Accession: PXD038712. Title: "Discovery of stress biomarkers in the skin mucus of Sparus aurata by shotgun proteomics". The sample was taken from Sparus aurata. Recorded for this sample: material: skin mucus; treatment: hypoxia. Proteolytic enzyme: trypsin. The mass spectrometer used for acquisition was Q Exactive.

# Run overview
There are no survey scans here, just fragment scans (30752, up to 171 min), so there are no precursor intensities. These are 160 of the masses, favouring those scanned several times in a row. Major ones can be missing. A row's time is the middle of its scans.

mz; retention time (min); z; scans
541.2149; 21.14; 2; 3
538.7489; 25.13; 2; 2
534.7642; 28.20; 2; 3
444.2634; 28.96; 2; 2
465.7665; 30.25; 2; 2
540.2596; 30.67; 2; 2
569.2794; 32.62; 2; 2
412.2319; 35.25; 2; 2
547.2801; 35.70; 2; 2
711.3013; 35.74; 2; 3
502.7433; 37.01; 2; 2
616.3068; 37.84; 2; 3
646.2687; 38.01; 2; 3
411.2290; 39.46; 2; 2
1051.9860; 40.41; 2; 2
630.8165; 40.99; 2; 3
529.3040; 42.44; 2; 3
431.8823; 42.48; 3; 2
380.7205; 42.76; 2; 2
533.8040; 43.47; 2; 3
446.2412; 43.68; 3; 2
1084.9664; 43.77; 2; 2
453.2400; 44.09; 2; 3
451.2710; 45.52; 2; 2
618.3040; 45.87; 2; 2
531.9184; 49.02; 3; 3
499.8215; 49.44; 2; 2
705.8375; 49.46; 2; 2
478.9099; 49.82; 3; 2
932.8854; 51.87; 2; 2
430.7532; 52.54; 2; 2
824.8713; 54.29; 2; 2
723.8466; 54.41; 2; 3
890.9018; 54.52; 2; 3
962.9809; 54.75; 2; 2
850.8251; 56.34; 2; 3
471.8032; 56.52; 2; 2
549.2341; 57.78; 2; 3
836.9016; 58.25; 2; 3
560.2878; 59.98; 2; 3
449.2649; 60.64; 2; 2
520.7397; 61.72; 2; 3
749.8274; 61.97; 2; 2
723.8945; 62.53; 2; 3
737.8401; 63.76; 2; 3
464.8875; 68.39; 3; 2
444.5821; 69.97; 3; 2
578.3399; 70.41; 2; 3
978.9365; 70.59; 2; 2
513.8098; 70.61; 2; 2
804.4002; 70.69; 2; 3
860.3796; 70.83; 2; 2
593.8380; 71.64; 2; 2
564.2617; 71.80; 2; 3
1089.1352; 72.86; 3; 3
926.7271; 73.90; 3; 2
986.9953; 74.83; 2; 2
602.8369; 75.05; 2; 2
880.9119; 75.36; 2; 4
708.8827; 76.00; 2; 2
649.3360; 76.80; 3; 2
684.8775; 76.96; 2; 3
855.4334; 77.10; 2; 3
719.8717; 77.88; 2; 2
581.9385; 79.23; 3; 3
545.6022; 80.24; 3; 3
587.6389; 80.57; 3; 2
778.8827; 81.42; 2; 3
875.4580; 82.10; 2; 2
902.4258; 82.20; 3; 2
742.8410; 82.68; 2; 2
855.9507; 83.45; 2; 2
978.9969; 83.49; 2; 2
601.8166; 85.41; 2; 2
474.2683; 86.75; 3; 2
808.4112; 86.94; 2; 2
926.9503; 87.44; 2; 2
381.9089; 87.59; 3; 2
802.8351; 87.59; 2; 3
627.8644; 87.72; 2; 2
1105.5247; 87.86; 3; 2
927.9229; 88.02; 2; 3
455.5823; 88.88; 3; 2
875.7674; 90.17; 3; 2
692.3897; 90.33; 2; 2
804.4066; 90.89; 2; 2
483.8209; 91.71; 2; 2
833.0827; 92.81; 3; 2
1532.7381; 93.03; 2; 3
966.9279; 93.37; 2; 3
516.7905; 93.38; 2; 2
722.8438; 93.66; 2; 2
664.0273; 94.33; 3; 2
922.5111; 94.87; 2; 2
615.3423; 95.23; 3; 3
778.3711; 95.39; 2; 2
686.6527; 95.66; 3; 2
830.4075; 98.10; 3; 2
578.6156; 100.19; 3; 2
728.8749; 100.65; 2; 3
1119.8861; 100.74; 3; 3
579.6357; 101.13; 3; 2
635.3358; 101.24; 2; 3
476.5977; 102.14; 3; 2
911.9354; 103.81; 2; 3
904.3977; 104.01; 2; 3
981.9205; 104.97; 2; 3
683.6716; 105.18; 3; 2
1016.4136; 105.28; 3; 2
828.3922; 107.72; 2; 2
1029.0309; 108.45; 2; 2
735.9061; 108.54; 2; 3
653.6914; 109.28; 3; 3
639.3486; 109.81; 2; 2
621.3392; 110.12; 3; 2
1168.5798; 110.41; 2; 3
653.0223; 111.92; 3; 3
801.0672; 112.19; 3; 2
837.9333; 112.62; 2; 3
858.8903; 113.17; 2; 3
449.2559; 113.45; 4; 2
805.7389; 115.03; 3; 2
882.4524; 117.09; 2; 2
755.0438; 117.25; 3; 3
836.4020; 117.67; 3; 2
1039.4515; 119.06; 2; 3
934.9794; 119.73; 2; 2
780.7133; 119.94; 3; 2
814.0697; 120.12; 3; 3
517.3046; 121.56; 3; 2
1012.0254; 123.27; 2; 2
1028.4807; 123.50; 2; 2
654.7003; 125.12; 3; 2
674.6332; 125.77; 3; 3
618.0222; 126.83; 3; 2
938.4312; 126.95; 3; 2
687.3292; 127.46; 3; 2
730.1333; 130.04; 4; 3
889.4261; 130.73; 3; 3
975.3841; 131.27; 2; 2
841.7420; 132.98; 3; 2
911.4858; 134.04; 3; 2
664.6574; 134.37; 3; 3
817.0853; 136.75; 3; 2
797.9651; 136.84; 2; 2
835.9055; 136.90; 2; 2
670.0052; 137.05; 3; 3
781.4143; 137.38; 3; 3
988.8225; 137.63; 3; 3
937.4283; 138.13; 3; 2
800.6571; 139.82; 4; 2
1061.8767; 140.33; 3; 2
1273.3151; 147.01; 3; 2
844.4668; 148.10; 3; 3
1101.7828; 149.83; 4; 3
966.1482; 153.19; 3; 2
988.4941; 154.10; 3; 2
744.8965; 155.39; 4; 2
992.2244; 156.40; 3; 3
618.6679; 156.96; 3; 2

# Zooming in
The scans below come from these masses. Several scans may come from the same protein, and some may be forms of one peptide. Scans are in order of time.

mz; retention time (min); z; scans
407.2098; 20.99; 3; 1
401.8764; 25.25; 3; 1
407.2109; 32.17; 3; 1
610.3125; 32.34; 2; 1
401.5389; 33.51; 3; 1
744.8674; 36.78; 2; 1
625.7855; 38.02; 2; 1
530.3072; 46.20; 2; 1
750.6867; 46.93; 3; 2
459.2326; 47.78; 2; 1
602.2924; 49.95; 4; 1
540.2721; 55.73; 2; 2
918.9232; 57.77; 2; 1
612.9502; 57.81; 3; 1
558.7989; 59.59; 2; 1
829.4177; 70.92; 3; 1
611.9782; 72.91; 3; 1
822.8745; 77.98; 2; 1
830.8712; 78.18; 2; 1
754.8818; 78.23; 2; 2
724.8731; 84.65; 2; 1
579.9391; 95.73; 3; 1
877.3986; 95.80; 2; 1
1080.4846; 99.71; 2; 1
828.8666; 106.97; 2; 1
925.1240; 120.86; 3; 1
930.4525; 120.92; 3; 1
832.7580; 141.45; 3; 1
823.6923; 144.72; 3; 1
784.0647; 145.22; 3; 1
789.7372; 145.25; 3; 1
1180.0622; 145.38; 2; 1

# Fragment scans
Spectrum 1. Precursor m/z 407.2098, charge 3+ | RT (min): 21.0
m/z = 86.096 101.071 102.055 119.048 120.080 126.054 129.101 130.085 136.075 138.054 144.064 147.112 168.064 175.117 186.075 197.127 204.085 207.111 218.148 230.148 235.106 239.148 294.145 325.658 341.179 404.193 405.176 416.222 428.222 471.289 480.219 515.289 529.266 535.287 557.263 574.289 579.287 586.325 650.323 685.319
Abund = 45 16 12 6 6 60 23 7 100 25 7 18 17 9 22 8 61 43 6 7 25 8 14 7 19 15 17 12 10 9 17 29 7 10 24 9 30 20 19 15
Candidate peptides:
- VRDGEQIQM[Oxidation]K (99%)
Peak annotations: 147.112 y1, 294.145 y2, 535.287 y4, 428.222 b4, 557.263 b5, 685.319 b6, 129.101 y1-18, 130.085 y1-17, 230.148 y2-64, 404.193 y3-18, 405.176 y3-17, 471.289 y4-64, 239.148 b2-17, 120.080 b2-17^2, 529.266 a5, 86.096 immonium L/I, 101.071 immonium Q, 102.055 immonium E

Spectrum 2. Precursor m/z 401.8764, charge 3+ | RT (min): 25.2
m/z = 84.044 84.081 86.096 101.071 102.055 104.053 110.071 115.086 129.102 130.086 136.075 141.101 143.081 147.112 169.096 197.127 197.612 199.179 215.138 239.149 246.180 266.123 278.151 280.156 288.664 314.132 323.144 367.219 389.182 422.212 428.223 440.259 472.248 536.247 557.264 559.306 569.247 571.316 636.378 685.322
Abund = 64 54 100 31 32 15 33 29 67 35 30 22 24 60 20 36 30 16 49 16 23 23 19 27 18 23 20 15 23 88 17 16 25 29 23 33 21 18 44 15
Compared with scan 1, this peptide measures about 16.00 Da lighter. The peaks in common include that scan's b4, b5, b6 and y1. Moved by the same mass: that scan's y2 to 278.151.
Candidate peptides:
- VRDGEQIQMK (99%)
Peak annotations: 147.112 y1, 278.151 y2, 428.223 b4, 557.264 b5, 685.322 b6, 129.102 y1-18, 130.086 y1-17, 389.182 y3-17, 239.149 b2-17, 84.044 immonium E-18, 84.081 immonium K-17, 86.096 immonium L/I, 101.071 immonium Q, 102.055 immonium E, 104.053 immonium M

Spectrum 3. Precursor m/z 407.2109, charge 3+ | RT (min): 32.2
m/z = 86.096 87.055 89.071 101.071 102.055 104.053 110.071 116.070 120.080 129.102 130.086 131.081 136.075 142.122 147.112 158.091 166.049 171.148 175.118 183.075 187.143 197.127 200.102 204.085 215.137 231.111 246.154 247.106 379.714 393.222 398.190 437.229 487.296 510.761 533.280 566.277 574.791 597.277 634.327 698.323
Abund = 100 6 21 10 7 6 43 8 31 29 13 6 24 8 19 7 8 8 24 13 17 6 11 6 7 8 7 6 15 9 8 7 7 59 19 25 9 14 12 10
Candidate peptides:
- AQFDRDLQAR (99%)
Peak annotations: 175.118 y1, 246.154 y2, 487.296 y4, 379.714 y6^2, 437.229 y7^2, 510.761 y8^2, 574.791 y9^2, 200.102 b2, 158.091 y1-17, 566.277 y9-17^2, 183.075 b2-17, 86.096 immonium L/I, 101.071 immonium Q, 120.080 immonium F

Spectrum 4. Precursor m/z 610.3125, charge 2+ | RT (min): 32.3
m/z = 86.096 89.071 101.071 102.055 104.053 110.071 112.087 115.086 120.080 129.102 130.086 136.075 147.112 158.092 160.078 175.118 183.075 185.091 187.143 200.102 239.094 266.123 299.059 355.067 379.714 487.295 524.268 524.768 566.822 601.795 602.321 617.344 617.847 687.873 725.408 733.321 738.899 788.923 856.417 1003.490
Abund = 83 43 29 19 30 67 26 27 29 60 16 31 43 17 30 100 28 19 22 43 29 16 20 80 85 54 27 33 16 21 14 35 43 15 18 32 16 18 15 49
The same neutral mass as scan 3, in a different charge state and at about the same time. Shared peaks include scan 3's b2, y1, y4 and y6^2.
Candidate peptides:
- AQFDRDLQAR (99%)
Peak annotations: 175.118 y1, 487.295 y4, 602.321 y5, 379.714 y6^2, 200.102 b2, 733.321 b6, 158.092 y1-17, 856.417 y7-17, 1003.490 y8-17, 183.075 b2-17, 601.795 parent-17^2, 86.096 immonium L/I, 101.071 immonium Q, 112.087 immonium R-17, 120.080 immonium F

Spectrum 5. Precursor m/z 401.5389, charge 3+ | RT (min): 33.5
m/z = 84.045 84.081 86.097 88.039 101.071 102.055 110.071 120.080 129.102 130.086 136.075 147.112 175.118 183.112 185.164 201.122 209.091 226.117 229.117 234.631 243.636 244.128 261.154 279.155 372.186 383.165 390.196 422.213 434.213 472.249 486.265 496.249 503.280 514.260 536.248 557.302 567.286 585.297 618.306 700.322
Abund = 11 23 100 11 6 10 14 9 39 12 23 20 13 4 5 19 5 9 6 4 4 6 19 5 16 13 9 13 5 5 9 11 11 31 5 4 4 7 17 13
Candidate peptides:
- ERDLADLENK (99%)
Peak annotations: 147.112 y1, 261.154 y2, 390.196 y3, 503.280 y4, 618.306 y5, 514.260 b4, 585.297 b5, 700.322 b6, 129.102 y1-18, 130.086 y1-17, 244.128 y2-17, 372.186 y3-18, 383.165 b3-18, 496.249 b4-18, 567.286 b5-18, 102.055 a1, 486.265 a4, 557.302 a5, 201.122 int(DL-28), 229.117 int(DL), 84.045 immonium E-18, 84.081 immonium K-17, 86.097 immonium L/I, 88.039 immonium D

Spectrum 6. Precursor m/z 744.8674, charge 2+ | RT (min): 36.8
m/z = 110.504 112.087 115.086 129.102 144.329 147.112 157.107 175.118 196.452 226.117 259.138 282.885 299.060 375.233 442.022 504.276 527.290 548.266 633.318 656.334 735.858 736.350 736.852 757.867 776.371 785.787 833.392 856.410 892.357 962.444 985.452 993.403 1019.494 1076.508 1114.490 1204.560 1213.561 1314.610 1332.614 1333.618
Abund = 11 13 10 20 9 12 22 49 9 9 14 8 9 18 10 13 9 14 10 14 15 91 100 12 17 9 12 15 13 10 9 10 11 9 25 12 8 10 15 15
Candidate peptides:
- RQLEEAEEEVTR (99%)
Peak annotations: 175.118 y1, 375.233 y3, 504.276 y4, 633.318 y5, 833.392 y7, 962.444 y8, 1204.560 y10, 1332.614 y11, 527.290 b4, 656.334 b5, 856.410 b7, 985.452 b8, 1114.490 b9, 1213.561 b10, 1314.610 b11, 157.107 y1-18, 259.138 y2-17, 735.858 parent-18^2, 736.350 parent-17^2, 112.087 immonium R-17, 736.852 parent-17^2 M+1, 1333.618 y11 M+1

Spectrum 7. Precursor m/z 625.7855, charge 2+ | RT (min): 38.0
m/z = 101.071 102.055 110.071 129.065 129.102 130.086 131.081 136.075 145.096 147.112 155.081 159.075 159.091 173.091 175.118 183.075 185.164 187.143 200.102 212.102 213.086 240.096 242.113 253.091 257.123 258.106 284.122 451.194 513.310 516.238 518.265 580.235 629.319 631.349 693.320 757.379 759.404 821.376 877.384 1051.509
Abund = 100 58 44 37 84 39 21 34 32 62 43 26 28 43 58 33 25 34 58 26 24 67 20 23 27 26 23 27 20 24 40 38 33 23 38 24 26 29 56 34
Candidate peptides:
- ATEQQLEEM[Oxidation]R (99%)
Peak annotations: 175.118 y1, 451.194 y3, 580.235 y4, 693.320 y5, 821.376 y6, 173.091 b2, 516.238 y4-64, 629.319 y5-64, 757.379 y6-64, 155.081 b2-18, 284.122 b3-18, 145.096 a2, 101.071 immonium Q, 102.055 immonium E

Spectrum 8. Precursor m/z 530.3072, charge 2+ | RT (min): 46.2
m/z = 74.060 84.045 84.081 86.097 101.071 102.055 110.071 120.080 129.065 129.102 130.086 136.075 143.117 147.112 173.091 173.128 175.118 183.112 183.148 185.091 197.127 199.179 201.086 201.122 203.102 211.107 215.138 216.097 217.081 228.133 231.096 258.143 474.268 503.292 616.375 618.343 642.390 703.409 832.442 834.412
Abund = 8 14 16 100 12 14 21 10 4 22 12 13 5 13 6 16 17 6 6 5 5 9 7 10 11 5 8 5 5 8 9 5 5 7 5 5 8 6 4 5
Candidate peptides:
- TEVTILQQK (90%)
Peak annotations: 147.112 y1, 231.096 b2, 129.102 y1-18, 130.086 y1-17, 258.143 y2-17, 74.060 a1, 203.102 a2, 84.045 immonium E-18, 84.081 immonium K-17, 86.097 immonium L/I, 101.071 immonium Q, 102.055 immonium E

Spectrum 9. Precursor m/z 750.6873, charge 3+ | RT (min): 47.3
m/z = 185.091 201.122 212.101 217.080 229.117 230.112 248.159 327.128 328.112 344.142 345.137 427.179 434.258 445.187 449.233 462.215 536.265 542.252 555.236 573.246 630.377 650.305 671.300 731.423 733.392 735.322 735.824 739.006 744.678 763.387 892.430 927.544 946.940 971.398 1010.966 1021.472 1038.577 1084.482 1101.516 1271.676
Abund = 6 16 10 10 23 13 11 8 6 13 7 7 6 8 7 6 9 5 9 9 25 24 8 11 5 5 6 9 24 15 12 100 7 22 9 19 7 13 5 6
Candidate peptides:
- QTQTERDELQEEINSSNTK (99%)
Peak annotations: 248.159 y2, 449.233 y4, 536.265 y5, 650.305 y6, 763.387 y7, 892.430 y8, 1021.472 y9, 946.940 y16^2, 1010.966 y17^2, 230.112 b2, 1101.516 b9, 212.101 b2-18, 971.398 b8-17, 1084.482 b9-17, 542.252 b9-18^2, 671.300 b11-17^2, 735.322 b12-18^2, 744.678 parent-18^3, 735.824 b12-18^2 M+1

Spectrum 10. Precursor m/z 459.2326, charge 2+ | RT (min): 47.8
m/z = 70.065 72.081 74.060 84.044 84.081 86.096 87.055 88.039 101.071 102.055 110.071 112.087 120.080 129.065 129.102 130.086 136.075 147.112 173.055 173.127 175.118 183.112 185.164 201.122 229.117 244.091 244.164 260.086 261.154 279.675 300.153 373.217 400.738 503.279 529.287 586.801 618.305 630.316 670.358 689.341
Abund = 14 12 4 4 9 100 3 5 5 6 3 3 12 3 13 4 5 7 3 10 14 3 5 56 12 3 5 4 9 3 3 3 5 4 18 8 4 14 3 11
Compared with scan 5, the neutral mass is about 285.14 Da lighter. Shared peaks include scan 5's y1, y2, y4 and y5. Shifted by that mass: scan 5's b4 to 229.117 (b2 here), b5 to 300.153 (b3 here).
Candidate peptides:
- DLADLENK (99%)
Peak annotations: 147.112 y1, 261.154 y2, 503.279 y4, 618.305 y5, 689.341 y6, 229.117 b2, 300.153 b3, 129.102 y1-18, 130.086 y1-17, 88.039 a1, 201.122 a2, 244.091 int(EN), 84.044 immonium E-18, 84.081 immonium K-17, 86.096 immonium L/I, 87.055 immonium N, 102.055 immonium E

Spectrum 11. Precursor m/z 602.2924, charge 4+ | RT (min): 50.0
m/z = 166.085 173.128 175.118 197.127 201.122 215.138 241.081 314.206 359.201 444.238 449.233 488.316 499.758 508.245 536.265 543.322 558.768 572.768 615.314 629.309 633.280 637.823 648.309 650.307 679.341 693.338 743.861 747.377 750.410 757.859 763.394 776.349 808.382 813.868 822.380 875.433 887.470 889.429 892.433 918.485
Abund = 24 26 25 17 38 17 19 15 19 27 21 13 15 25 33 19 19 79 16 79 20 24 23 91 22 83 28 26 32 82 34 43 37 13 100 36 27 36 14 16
Compared with scan 9, the neutral mass is about 156.10 Da heavier. Recurring here: scan 9's y4, y5, y6, y7 and y8.
Candidate peptides:
- RQTQTERDELQEEINSSNTK (99%)
Peak annotations: 449.233 y4, 536.265 y5, 650.307 y6, 763.394 y7, 892.433 y8, 615.314 b5, 508.245 b8^2, 572.768 b9^2, 629.309 b10^2, 693.338 b11^2, 757.859 b12^2, 822.380 b13^2, 633.280 y6-17, 813.868 b13-17^2

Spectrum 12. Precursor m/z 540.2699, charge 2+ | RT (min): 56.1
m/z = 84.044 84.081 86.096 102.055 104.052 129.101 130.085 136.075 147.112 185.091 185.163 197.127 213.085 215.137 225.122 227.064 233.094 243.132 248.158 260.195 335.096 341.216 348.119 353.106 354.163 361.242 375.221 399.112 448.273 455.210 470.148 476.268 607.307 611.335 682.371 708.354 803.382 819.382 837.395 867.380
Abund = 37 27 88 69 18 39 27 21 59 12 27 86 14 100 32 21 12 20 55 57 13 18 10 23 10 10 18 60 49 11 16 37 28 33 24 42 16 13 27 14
Candidate peptides:
- ELETMTDLK (99%)
Peak annotations: 147.112 y1, 260.195 y2, 375.221 y3, 476.268 y4, 607.307 y5, 708.354 y6, 837.395 y7, 243.132 b2, 129.101 y1-18, 130.085 y1-17, 819.382 y7-18, 225.122 b2-18, 354.163 b3-18, 455.210 b4-18, 102.055 a1, 215.137 a2, 233.094 int(TM), 348.119 int(MTD), 84.044 immonium E-18, 84.081 immonium K-17, 86.096 immonium L/I, 104.052 immonium M

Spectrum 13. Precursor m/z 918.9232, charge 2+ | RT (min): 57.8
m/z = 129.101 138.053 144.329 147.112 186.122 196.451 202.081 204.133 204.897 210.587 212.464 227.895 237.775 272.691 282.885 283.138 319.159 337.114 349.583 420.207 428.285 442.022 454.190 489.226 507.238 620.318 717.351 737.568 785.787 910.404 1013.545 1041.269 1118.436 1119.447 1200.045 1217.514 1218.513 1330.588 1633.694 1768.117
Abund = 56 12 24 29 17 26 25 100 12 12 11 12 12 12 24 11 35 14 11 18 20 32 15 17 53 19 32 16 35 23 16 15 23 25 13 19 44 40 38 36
Candidate peptides:
- SNSDNERWEVISTDGK (99%)
Peak annotations: 147.112 y1, 204.133 y2, 319.159 y3, 420.207 y4, 507.238 y5, 620.318 y6, 717.351 y12^2, 202.081 b2, 1118.436 b9, 1217.514 b10, 1330.588 b11, 1633.694 b14, 129.101 y1-18, 186.122 y2-18, 489.226 y5-18, 910.404 parent-17^2, 1119.447 b9 M+1

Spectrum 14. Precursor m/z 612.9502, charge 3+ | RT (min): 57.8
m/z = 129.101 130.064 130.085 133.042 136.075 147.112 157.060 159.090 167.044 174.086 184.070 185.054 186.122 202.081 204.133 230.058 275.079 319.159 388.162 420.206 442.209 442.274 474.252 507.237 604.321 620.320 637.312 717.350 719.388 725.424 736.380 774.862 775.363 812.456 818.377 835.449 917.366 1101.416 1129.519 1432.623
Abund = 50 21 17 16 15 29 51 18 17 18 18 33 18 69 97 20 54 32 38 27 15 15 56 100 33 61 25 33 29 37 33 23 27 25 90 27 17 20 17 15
Same neutral mass as scan 13, in a different charge state and at about the same time. The peaks in common include scan 13's b2, y1, y2, y3, y4, y5, y6 and y12^2.
Candidate peptides:
- SNSDNERWEVISTDGK (99%)
Peak annotations: 147.112 y1, 204.133 y2, 319.159 y3, 420.206 y4, 507.237 y5, 620.320 y6, 719.388 y7, 717.350 y12^2, 774.862 y13^2, 818.377 y14^2, 202.081 b2, 129.101 y1-18, 130.085 y1-17, 186.122 y2-18, 184.070 b2-18, 185.054 b2-17, 1101.416 b9-17, 174.086 a2, 159.090 immonium W, 775.363 y13^2 M+1
Likely interfering peptide: C[Carbamidomethyl]NLVVYPTEK (2+), giving 275.079 b2, 388.162 b3, 474.252 y4, 637.312 y5, 736.380 y6, 835.449 y7

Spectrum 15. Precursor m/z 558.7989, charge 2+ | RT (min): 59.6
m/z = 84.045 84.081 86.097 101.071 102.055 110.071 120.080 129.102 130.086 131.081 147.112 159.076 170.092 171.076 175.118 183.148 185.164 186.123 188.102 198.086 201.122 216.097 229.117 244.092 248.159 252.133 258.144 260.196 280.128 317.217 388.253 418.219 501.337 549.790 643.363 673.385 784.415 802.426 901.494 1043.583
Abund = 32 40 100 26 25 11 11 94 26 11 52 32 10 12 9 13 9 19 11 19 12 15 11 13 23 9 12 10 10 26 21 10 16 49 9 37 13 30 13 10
Candidate peptides:
- ENLLQEAATK (90%)
Peak annotations: 147.112 y1, 248.159 y2, 244.092 b2, 129.102 y1-18, 130.086 y1-17, 102.055 a1, 216.097 a2, 549.790 parent-18^2, 84.045 immonium E-18, 84.081 immonium K-17, 86.097 immonium L/I, 101.071 immonium Q

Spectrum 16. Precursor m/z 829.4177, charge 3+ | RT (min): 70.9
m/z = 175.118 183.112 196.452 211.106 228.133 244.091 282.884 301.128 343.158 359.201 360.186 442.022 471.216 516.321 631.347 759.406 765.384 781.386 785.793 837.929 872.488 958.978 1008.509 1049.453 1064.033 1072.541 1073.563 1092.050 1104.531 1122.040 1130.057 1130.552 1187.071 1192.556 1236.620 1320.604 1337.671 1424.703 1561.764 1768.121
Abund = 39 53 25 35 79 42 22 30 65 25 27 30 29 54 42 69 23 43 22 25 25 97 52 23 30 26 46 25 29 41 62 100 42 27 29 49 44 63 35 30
Candidate peptides:
- LNDQVNQLHSTYNSLQDNVRK (99%)
Peak annotations: 516.321 y4, 631.347 y5, 759.406 y6, 872.488 y7, 1073.563 y9, 1236.620 y10, 1337.671 y11, 1424.703 y12, 1561.764 y13, 781.386 y13^2, 837.929 y14^2, 958.978 y16^2, 1008.509 y17^2, 1072.541 y18^2, 1130.057 y19^2, 1187.071 y20^2, 228.133 b2, 343.158 b3, 471.216 b4, 1064.033 y18-17^2, 211.106 b2-17, 244.091 int(DQ), 1130.552 y19^2 M+1

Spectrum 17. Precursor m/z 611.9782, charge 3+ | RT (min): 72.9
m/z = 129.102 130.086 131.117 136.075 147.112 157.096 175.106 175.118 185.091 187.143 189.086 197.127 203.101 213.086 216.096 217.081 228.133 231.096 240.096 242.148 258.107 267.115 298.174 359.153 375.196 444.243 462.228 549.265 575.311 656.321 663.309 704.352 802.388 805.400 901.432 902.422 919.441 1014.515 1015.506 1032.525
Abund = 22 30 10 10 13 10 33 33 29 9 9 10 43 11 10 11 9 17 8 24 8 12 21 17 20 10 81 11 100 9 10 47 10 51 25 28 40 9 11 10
Candidate peptides:
- TTLQTEQLNTELSAER (99%)
Peak annotations: 175.118 y1, 375.196 y3, 462.228 y4, 575.311 y5, 704.352 y6, 805.400 y7, 919.441 y8, 1032.525 y9, 203.101 b2, 444.243 b4, 802.388 b7, 901.432 y8-18, 902.422 y8-17, 1014.515 y9-18, 1015.506 y9-17, 185.091 b2-18, 298.174 b3-18, 656.321 b6-18, 175.106 a2, 213.086 int(TE-18), 216.096 int(NT), 228.133 int(LN), 231.096 int(TE), 240.096 int(EQ-18), 242.148 int(LQ), 258.107 int(EQ), 359.153 int(QTE)

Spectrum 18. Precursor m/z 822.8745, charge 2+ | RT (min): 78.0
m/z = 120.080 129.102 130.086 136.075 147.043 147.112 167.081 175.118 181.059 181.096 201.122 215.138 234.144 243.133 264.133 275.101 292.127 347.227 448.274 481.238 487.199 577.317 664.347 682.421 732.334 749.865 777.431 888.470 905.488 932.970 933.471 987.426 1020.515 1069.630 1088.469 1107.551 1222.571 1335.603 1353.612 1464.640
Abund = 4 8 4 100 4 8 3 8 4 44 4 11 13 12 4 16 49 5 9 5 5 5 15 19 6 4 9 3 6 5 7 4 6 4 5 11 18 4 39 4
Candidate peptides:
- YQMDSDQLSETLSK (99%)
Peak annotations: 147.112 y1, 234.144 y2, 347.227 y3, 448.274 y4, 577.317 y5, 664.347 y6, 777.431 y7, 905.488 y8, 1020.515 y9, 1107.551 y10, 1222.571 y11, 1353.612 y12, 292.127 b2, 129.102 y1-18, 130.086 y1-17, 888.470 y8-17, 1335.603 y12-18, 1464.640 y13-17, 732.334 y13-18^2, 275.101 b2-17, 264.133 a2, 201.122 int(LS), 215.138 int(TL), 136.075 immonium Y

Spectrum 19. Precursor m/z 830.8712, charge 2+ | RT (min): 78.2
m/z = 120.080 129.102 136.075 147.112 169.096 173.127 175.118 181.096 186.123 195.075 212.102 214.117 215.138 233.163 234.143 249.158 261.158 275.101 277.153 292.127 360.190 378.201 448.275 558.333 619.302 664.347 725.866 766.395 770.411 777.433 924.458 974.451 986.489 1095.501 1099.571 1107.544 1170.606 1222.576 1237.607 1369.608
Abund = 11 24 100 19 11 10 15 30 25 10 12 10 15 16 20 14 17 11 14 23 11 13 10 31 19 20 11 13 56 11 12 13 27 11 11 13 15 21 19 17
Against scan 18, the neutral mass is about 15.99 Da heavier. The peaks in common include scan 18's b2, y1, y2, y4, y6, y7, y10 and y11. Shifted by that mass: that scan's y12 to 1369.608.
Candidate peptides:
- YQM[Oxidation]DSDQLSETLSK (99%)
Peak annotations: 147.112 y1, 234.143 y2, 448.275 y4, 664.347 y6, 777.433 y7, 1107.544 y10, 1222.576 y11, 1369.608 y12, 292.127 b2, 129.102 y1-18, 275.101 b2-17, 136.075 immonium Y

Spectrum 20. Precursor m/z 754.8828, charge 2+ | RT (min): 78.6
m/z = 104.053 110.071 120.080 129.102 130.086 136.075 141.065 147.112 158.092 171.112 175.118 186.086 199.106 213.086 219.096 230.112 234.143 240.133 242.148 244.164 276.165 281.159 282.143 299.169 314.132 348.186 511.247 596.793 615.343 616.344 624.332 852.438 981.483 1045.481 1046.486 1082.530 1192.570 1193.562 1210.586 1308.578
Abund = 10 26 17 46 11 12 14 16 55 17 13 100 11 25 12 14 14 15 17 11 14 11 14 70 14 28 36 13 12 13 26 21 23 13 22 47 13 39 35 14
Candidate peptides:
- NAIQTEVELYNSK (99%)
Peak annotations: 147.112 y1, 234.143 y2, 348.186 y3, 511.247 y4, 624.332 y5, 852.438 y7, 981.483 y8, 1082.530 y9, 1210.586 y10, 186.086 b2, 299.169 b3, 129.102 y1-18, 130.086 y1-17, 1192.570 y10-18, 1193.562 y10-17, 596.793 y10-18^2, 281.159 b3-18, 282.143 b3-17, 158.092 a2, 230.112 int(QT), 242.148 int(IQ), 136.075 immonium Y

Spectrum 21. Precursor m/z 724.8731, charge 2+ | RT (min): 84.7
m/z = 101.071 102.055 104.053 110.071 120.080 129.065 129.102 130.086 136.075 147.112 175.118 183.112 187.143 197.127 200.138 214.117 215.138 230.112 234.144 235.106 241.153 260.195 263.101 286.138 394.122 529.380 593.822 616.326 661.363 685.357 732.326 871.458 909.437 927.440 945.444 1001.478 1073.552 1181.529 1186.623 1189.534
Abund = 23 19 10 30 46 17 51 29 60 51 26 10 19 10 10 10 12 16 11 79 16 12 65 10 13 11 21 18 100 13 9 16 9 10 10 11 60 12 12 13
Candidate peptides:
- DFLGDEQDRIIK (90%)
Peak annotations: 147.112 y1, 260.195 y2, 529.380 y4, 1073.552 y9, 593.822 y10^2, 263.101 b2, 1189.534 b10, 129.102 y1-18, 130.086 y1-17, 235.106 a2, 286.138 int(LGD), 101.071 immonium Q, 102.055 immonium E, 120.080 immonium F

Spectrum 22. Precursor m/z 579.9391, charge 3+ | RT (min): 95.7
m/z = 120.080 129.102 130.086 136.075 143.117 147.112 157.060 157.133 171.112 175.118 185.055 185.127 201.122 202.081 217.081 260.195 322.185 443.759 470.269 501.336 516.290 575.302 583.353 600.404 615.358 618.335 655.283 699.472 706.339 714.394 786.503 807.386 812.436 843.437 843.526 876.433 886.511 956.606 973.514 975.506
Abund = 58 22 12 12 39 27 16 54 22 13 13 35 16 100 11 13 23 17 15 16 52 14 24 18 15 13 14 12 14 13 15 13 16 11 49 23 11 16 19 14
Candidate peptides:
- AVNSEEFGPTMADLEK (90%)
Peak annotations: 147.112 y1, 575.302 y5, 706.339 y6, 807.386 y7, 171.112 b2, 129.102 y1-18, 130.086 y1-17, 143.117 a2, 120.080 immonium F

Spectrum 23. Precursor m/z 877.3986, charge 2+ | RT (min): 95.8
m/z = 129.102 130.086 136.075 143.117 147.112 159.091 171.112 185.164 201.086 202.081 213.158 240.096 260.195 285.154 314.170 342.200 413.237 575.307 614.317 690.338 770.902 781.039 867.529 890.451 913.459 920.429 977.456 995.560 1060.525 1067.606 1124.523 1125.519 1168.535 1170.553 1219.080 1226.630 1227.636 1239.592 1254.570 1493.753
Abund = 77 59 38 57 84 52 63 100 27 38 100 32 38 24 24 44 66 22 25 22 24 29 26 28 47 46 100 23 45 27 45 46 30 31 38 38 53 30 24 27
Candidate peptides:
- AVNSEEFGPTM[Oxidation]ADLEK (90%)
Peak annotations: 147.112 y1, 920.429 y8, 977.456 y9, 1124.523 y10, 171.112 b2, 285.154 b3, 129.102 y1-18, 130.086 y1-17, 913.459 y9-64, 1060.525 y10-64, 143.117 a2, 1125.519 y10 M+1

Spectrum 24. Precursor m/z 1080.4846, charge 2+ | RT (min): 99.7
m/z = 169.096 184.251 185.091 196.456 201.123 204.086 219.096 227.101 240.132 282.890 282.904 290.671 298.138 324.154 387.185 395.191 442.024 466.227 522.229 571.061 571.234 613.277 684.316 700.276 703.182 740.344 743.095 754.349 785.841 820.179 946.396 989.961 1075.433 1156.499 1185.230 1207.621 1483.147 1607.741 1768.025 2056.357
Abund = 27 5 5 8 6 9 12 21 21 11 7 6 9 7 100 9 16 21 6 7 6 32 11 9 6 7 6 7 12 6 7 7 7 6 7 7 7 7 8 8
Candidate peptides:
- SGLESDEEVEVTAEAPEPAAE at M+1 (90%)
Peak annotations: 219.096 y2, 613.277 y6, 684.316 y7, 387.185 b4, 946.396 b9, 1075.433 b10, 240.132 b3-18, 571.234 b6-18, 700.276 b7-18, 1156.499 b11-18, 169.096 int(AP), 201.123 int(VT), 227.101 int(PE), 298.138 int(EAP), 324.154 int(PEP), 395.191 int(APEP), 466.227 int(PEPAA)

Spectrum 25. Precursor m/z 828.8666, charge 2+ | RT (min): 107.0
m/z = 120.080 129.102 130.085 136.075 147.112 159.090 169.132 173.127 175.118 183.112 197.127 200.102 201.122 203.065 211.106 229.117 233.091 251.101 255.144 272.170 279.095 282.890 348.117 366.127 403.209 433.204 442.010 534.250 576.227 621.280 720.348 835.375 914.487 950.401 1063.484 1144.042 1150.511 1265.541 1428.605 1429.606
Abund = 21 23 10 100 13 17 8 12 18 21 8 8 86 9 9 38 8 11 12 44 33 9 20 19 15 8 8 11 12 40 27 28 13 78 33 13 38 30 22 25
Candidate peptides:
- EVYDSIDDVSMMPR (99%)
Peak annotations: 175.118 y1, 272.170 y2, 403.209 y3, 534.250 y4, 621.280 y5, 720.348 y6, 835.375 y7, 950.401 y8, 1063.484 y9, 1150.511 y10, 1265.541 y11, 1428.605 y12, 229.117 b2, 255.144 y2-17, 211.106 b2-18, 576.227 b5-18, 201.122 a2, 203.065 int(DS), 251.101 int(YD-28), 279.095 int(YD), 348.117 int(YDS-18), 366.127 int(YDS), 136.075 immonium Y, 1429.606 y12 M+1

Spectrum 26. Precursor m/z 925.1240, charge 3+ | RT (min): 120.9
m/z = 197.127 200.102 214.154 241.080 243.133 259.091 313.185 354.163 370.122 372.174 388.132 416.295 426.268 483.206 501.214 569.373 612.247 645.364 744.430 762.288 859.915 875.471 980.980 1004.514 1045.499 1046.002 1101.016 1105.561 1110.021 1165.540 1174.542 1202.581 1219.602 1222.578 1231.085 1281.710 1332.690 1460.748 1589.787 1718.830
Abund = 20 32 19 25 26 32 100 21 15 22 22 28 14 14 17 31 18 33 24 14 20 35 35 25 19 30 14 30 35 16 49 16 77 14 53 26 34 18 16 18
Candidate peptides:
- IAQLEEELEEEQINTEMVNDRLK (99%)
Peak annotations: 416.295 y3, 645.364 y5, 744.430 y6, 875.471 y7, 1004.514 y8, 1105.561 y9, 1219.602 y10, 1332.690 y11, 1460.748 y12, 1589.787 y13, 1718.830 y14, 859.915 y14^2, 980.980 y16^2, 1045.499 y17^2, 1110.021 y18^2, 1174.542 y19^2, 1231.085 y20^2, 313.185 b3, 426.268 b4, 1202.581 y10-17, 1101.016 y18-18^2, 1165.540 y19-18^2, 1222.578 y20-17^2, 200.102 int(AQ), 241.080 int(EE-18), 243.133 int(LE), 259.091 int(EE), 354.163 int(LEE-18), 370.122 int(EEE-18), 372.174 int(LEE), 388.132 int(EEE), 501.214 int(LEEE), 1046.002 y17^2 M+1

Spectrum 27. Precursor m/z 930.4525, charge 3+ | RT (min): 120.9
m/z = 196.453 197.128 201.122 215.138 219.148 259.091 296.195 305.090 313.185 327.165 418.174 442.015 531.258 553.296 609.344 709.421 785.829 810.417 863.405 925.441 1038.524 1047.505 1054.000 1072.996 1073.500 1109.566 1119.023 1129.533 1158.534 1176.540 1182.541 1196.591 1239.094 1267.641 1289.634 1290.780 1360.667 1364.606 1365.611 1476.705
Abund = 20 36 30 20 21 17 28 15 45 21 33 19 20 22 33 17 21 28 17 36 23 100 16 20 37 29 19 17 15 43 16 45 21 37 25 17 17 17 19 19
Candidate peptides:
- LSGC[Carbamidomethyl]LITEEGC[Carbamidomethyl]TSLASALDSNPSHLR at M+1 (90%)
Peak annotations: 609.344 y5, 810.417 y7, 925.441 y8, 1038.524 y9, 1109.566 y10, 1196.591 y11, 1267.641 y12, 1072.996 y20^2, 1129.533 y21^2, 863.405 y24^3, 201.122 b2, 418.174 b4, 531.258 b5, 305.090 int(SGC[Carbamidomethyl]), 1073.500 y20^2 M+1

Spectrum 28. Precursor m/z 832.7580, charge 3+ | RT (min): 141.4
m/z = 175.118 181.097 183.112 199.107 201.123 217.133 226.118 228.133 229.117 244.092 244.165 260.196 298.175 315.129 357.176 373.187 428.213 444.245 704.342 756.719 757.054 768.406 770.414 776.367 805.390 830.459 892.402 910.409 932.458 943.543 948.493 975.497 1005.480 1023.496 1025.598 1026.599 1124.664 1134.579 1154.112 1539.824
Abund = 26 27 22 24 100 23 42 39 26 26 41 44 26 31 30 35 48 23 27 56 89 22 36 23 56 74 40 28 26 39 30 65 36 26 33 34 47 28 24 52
Candidate peptides:
- DLPFQHQDEISDKLGEAEALLK (60%)
Peak annotations: 260.196 y2, 830.459 y8, 943.543 y9, 948.493 y17^2, 1134.579 y20^2, 756.719 y20^3, 229.117 b2, 201.123 a2, 298.175 a3, 373.187 int(PFQ), 444.245 int(ISDK), 757.054 y20^3 M+1

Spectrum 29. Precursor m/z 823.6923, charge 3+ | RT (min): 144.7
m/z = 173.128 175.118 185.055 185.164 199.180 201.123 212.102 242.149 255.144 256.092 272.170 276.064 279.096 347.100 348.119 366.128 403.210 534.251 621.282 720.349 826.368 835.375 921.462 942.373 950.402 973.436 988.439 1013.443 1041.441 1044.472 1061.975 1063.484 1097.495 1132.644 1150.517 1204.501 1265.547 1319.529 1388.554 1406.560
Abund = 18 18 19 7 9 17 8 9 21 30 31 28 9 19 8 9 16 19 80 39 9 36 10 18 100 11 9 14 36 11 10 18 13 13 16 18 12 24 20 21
Against scan 25, this peptide measures about 812.34 Da heavier. Recurring here: scan 25's y4, y5, y6, y7, y8, y9, y10 and y11. Shifted by that mass: scan 25's b2 to 1041.441 (b8 here).
Candidate peptides:
- DC[Carbamidomethyl]AFYREVYDSIDDVSMMPR (99%)
Peak annotations: 175.118 y1, 272.170 y2, 403.210 y3, 534.251 y4, 621.282 y5, 720.349 y6, 835.375 y7, 950.402 y8, 1063.484 y9, 1150.517 y10, 1265.547 y11, 988.439 y16^2, 1061.975 y17^2, 1097.495 y18^2, 276.064 b2, 347.100 b3, 942.373 b7, 1041.441 b8, 1204.501 b9, 1319.529 b10, 1406.560 b11, 255.144 y2-17, 1388.554 b11-18, 1013.443 a8, 173.128 int(SI-28), 201.123 int(SI), 279.096 int(YD), 348.119 int(YDS-18), 366.128 int(YDS)

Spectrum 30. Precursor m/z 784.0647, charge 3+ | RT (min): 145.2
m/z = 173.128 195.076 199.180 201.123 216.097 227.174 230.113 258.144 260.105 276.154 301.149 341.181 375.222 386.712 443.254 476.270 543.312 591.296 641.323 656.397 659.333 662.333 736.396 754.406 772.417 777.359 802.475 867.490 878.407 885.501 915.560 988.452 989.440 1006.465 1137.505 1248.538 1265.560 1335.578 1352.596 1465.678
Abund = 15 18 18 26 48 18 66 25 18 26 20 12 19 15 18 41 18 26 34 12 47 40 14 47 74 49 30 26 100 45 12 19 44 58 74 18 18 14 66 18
Candidate peptides:
- TQASSLALLISQMQTDADTVEK (99%)
Peak annotations: 276.154 y2, 375.222 y3, 476.270 y4, 591.296 y5, 662.333 y6, 777.359 y7, 878.407 y8, 1006.465 y9, 1137.505 y10, 1265.560 y11, 1352.596 y12, 1465.678 y13, 230.113 b2, 301.149 b3, 659.333 b7, 772.417 b8, 885.501 b9, 258.144 y2-18, 988.452 y9-18, 989.440 y9-17, 1248.538 y11-17, 1335.578 y12-17, 641.323 b7-18, 754.406 b8-18, 867.490 b9-18, 173.128 int(SL-28), 199.180 int(LL-28), 201.123 int(SL), 216.097 int(SQ), 227.174 int(LL), 260.105 int(QM)

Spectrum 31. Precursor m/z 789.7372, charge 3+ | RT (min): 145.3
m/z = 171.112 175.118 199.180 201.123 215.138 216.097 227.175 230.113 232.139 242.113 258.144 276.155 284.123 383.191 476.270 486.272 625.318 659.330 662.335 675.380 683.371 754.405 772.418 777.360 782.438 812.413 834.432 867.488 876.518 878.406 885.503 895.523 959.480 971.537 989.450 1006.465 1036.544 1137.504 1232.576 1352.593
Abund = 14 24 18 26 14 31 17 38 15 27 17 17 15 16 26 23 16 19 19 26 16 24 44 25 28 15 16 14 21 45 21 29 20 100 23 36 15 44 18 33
Candidate peptides:
- TQASSLALLISQM[Oxidation]QTDADTVEK at M+1 (90%)
Peak annotations: 276.155 y2, 476.270 y4, 662.335 y6, 777.360 y7, 878.406 y8, 1006.465 y9, 230.113 b2, 659.330 b7, 772.418 b8, 885.503 b9, 258.144 y2-18, 284.123 b3-17, 754.405 b8-18, 867.488 b9-18

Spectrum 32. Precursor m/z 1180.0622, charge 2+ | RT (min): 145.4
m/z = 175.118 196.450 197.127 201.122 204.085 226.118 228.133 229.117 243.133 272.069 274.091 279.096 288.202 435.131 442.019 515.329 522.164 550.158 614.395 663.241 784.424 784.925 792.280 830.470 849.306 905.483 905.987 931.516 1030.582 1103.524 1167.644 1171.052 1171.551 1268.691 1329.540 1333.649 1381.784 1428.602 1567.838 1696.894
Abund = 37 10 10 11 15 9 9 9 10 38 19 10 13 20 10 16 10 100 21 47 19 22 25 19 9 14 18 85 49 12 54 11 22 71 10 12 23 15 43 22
Candidate peptides:
- [Gln->pyro-Glu]-QC[Carbamidomethyl]YDLEGEITHVTSEVNILR (99%)
Peak annotations: 175.118 y1, 288.202 y2, 515.329 y4, 614.395 y5, 830.470 y7, 931.516 y8, 1030.582 y9, 1167.644 y10, 1268.691 y11, 1381.784 y12, 1567.838 y14, 784.424 y14^2, 1696.894 y15, 905.483 y16^2, 272.069 b2, 435.131 b3, 550.158 b4, 663.241 b5, 792.280 b6, 849.306 b7, 1329.540 b11, 1428.602 b12, 522.164 a4, 1171.052 parent-18^2, 1171.551 parent-17^2, 201.122 int(VT), 228.133 int(NI), 229.117 int(DL), 243.133 int(LE), 279.096 int(YD), 784.925 y14^2 M+1, 905.987 y16^2 M+1

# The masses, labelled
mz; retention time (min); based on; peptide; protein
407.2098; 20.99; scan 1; VRDGEQIQM[Oxidation]K; evpla
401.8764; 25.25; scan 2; VRDGEQIQMK; evpla
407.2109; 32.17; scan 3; AQFDRDLQAR; MYH9
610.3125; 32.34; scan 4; AQFDRDLQAR; MYH9
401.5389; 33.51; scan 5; ERDLADLENK; evpla
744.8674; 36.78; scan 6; RQLEEAEEEVTR; MYH9
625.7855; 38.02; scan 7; ATEQQLEEM[Oxidation]R; MYH9
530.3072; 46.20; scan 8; TEVTILQQK; evpla
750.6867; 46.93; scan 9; QTQTERDELQEEINSSNTK; MYH9
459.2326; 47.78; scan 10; DLADLENK; evpla
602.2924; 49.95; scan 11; RQTQTERDELQEEINSSNTK; MYH9
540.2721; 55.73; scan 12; ELETMTDLK; MYH9
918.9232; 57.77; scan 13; SNSDNERWEVISTDGK; evpla
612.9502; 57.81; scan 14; SNSDNERWEVISTDGK; evpla
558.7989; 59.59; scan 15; ENLLQEAATK; evpla
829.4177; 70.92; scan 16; LNDQVNQLHSTYNSLQDNVRK; evpla
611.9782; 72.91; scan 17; TTLQTEQLNTELSAER; MYH9
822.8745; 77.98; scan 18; YQMDSDQLSETLSK; evpla
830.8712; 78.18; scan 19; YQM[Oxidation]DSDQLSETLSK; evpla
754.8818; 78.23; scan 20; NAIQTEVELYNSK; evpla
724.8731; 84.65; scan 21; DFLGDEQDRIIK; evpla
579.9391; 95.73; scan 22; AVNSEEFGPTMADLEK; evpla
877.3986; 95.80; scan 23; AVNSEEFGPTM[Oxidation]ADLEK; evpla
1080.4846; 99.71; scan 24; SGLESDEEVEVTAEAPEPAAE at M+1; MYH9
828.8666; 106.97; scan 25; EVYDSIDDVSMMPR; evpla
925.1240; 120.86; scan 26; IAQLEEELEEEQINTEMVNDRLK; MYH9
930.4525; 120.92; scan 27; LSGC[Carbamidomethyl]LITEEGC[Carbamidomethyl]TSLASALDSNPSHLR at M+1; NACHT domain-containing protein (A0A671WF72)
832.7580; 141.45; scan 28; DLPFQHQDEISDKLGEAEALLK (uncertain); evpla, if the peptide is right
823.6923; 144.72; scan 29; DC[Carbamidomethyl]AFYREVYDSIDDVSMMPR; evpla
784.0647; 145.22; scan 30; TQASSLALLISQMQTDADTVEK; evpla
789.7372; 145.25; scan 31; TQASSLALLISQM[Oxidation]QTDADTVEK at M+1; evpla
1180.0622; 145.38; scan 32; [Gln->pyro-Glu]-QC[Carbamidomethyl]YDLEGEITHVTSEVNILR; evpla

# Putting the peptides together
- Scans 1, 2, 5, 8, 10, 13, 14, 15, 16, 18, 19, 20, 21, 22, 23, 25, 29, 30, 31 and 32: 15 peptides of Envoplakin a (evpla, A0A671YGU6). These scans cover residues 19-40, 114-133, 146-161, 227-238, 325-338, 423-438, 718-727, 942-951, 960-972, 1021-1039, 1196-1215 and 1246-1266 of its 1991 residues. Scan 28 may belong here too.
- Scans 3, 4, 6, 7, 9, 11, 12, 17, 24 and 26: 9 peptides of Myosin-9 (MYH9, A0A671YFK1). These scans cover residues 1488-1496, 1533-1542, 1571-1580, 1701-1720, 1735-1757, 1759-1774, 1881-1892 and 1940-1960 of its 1960 residues.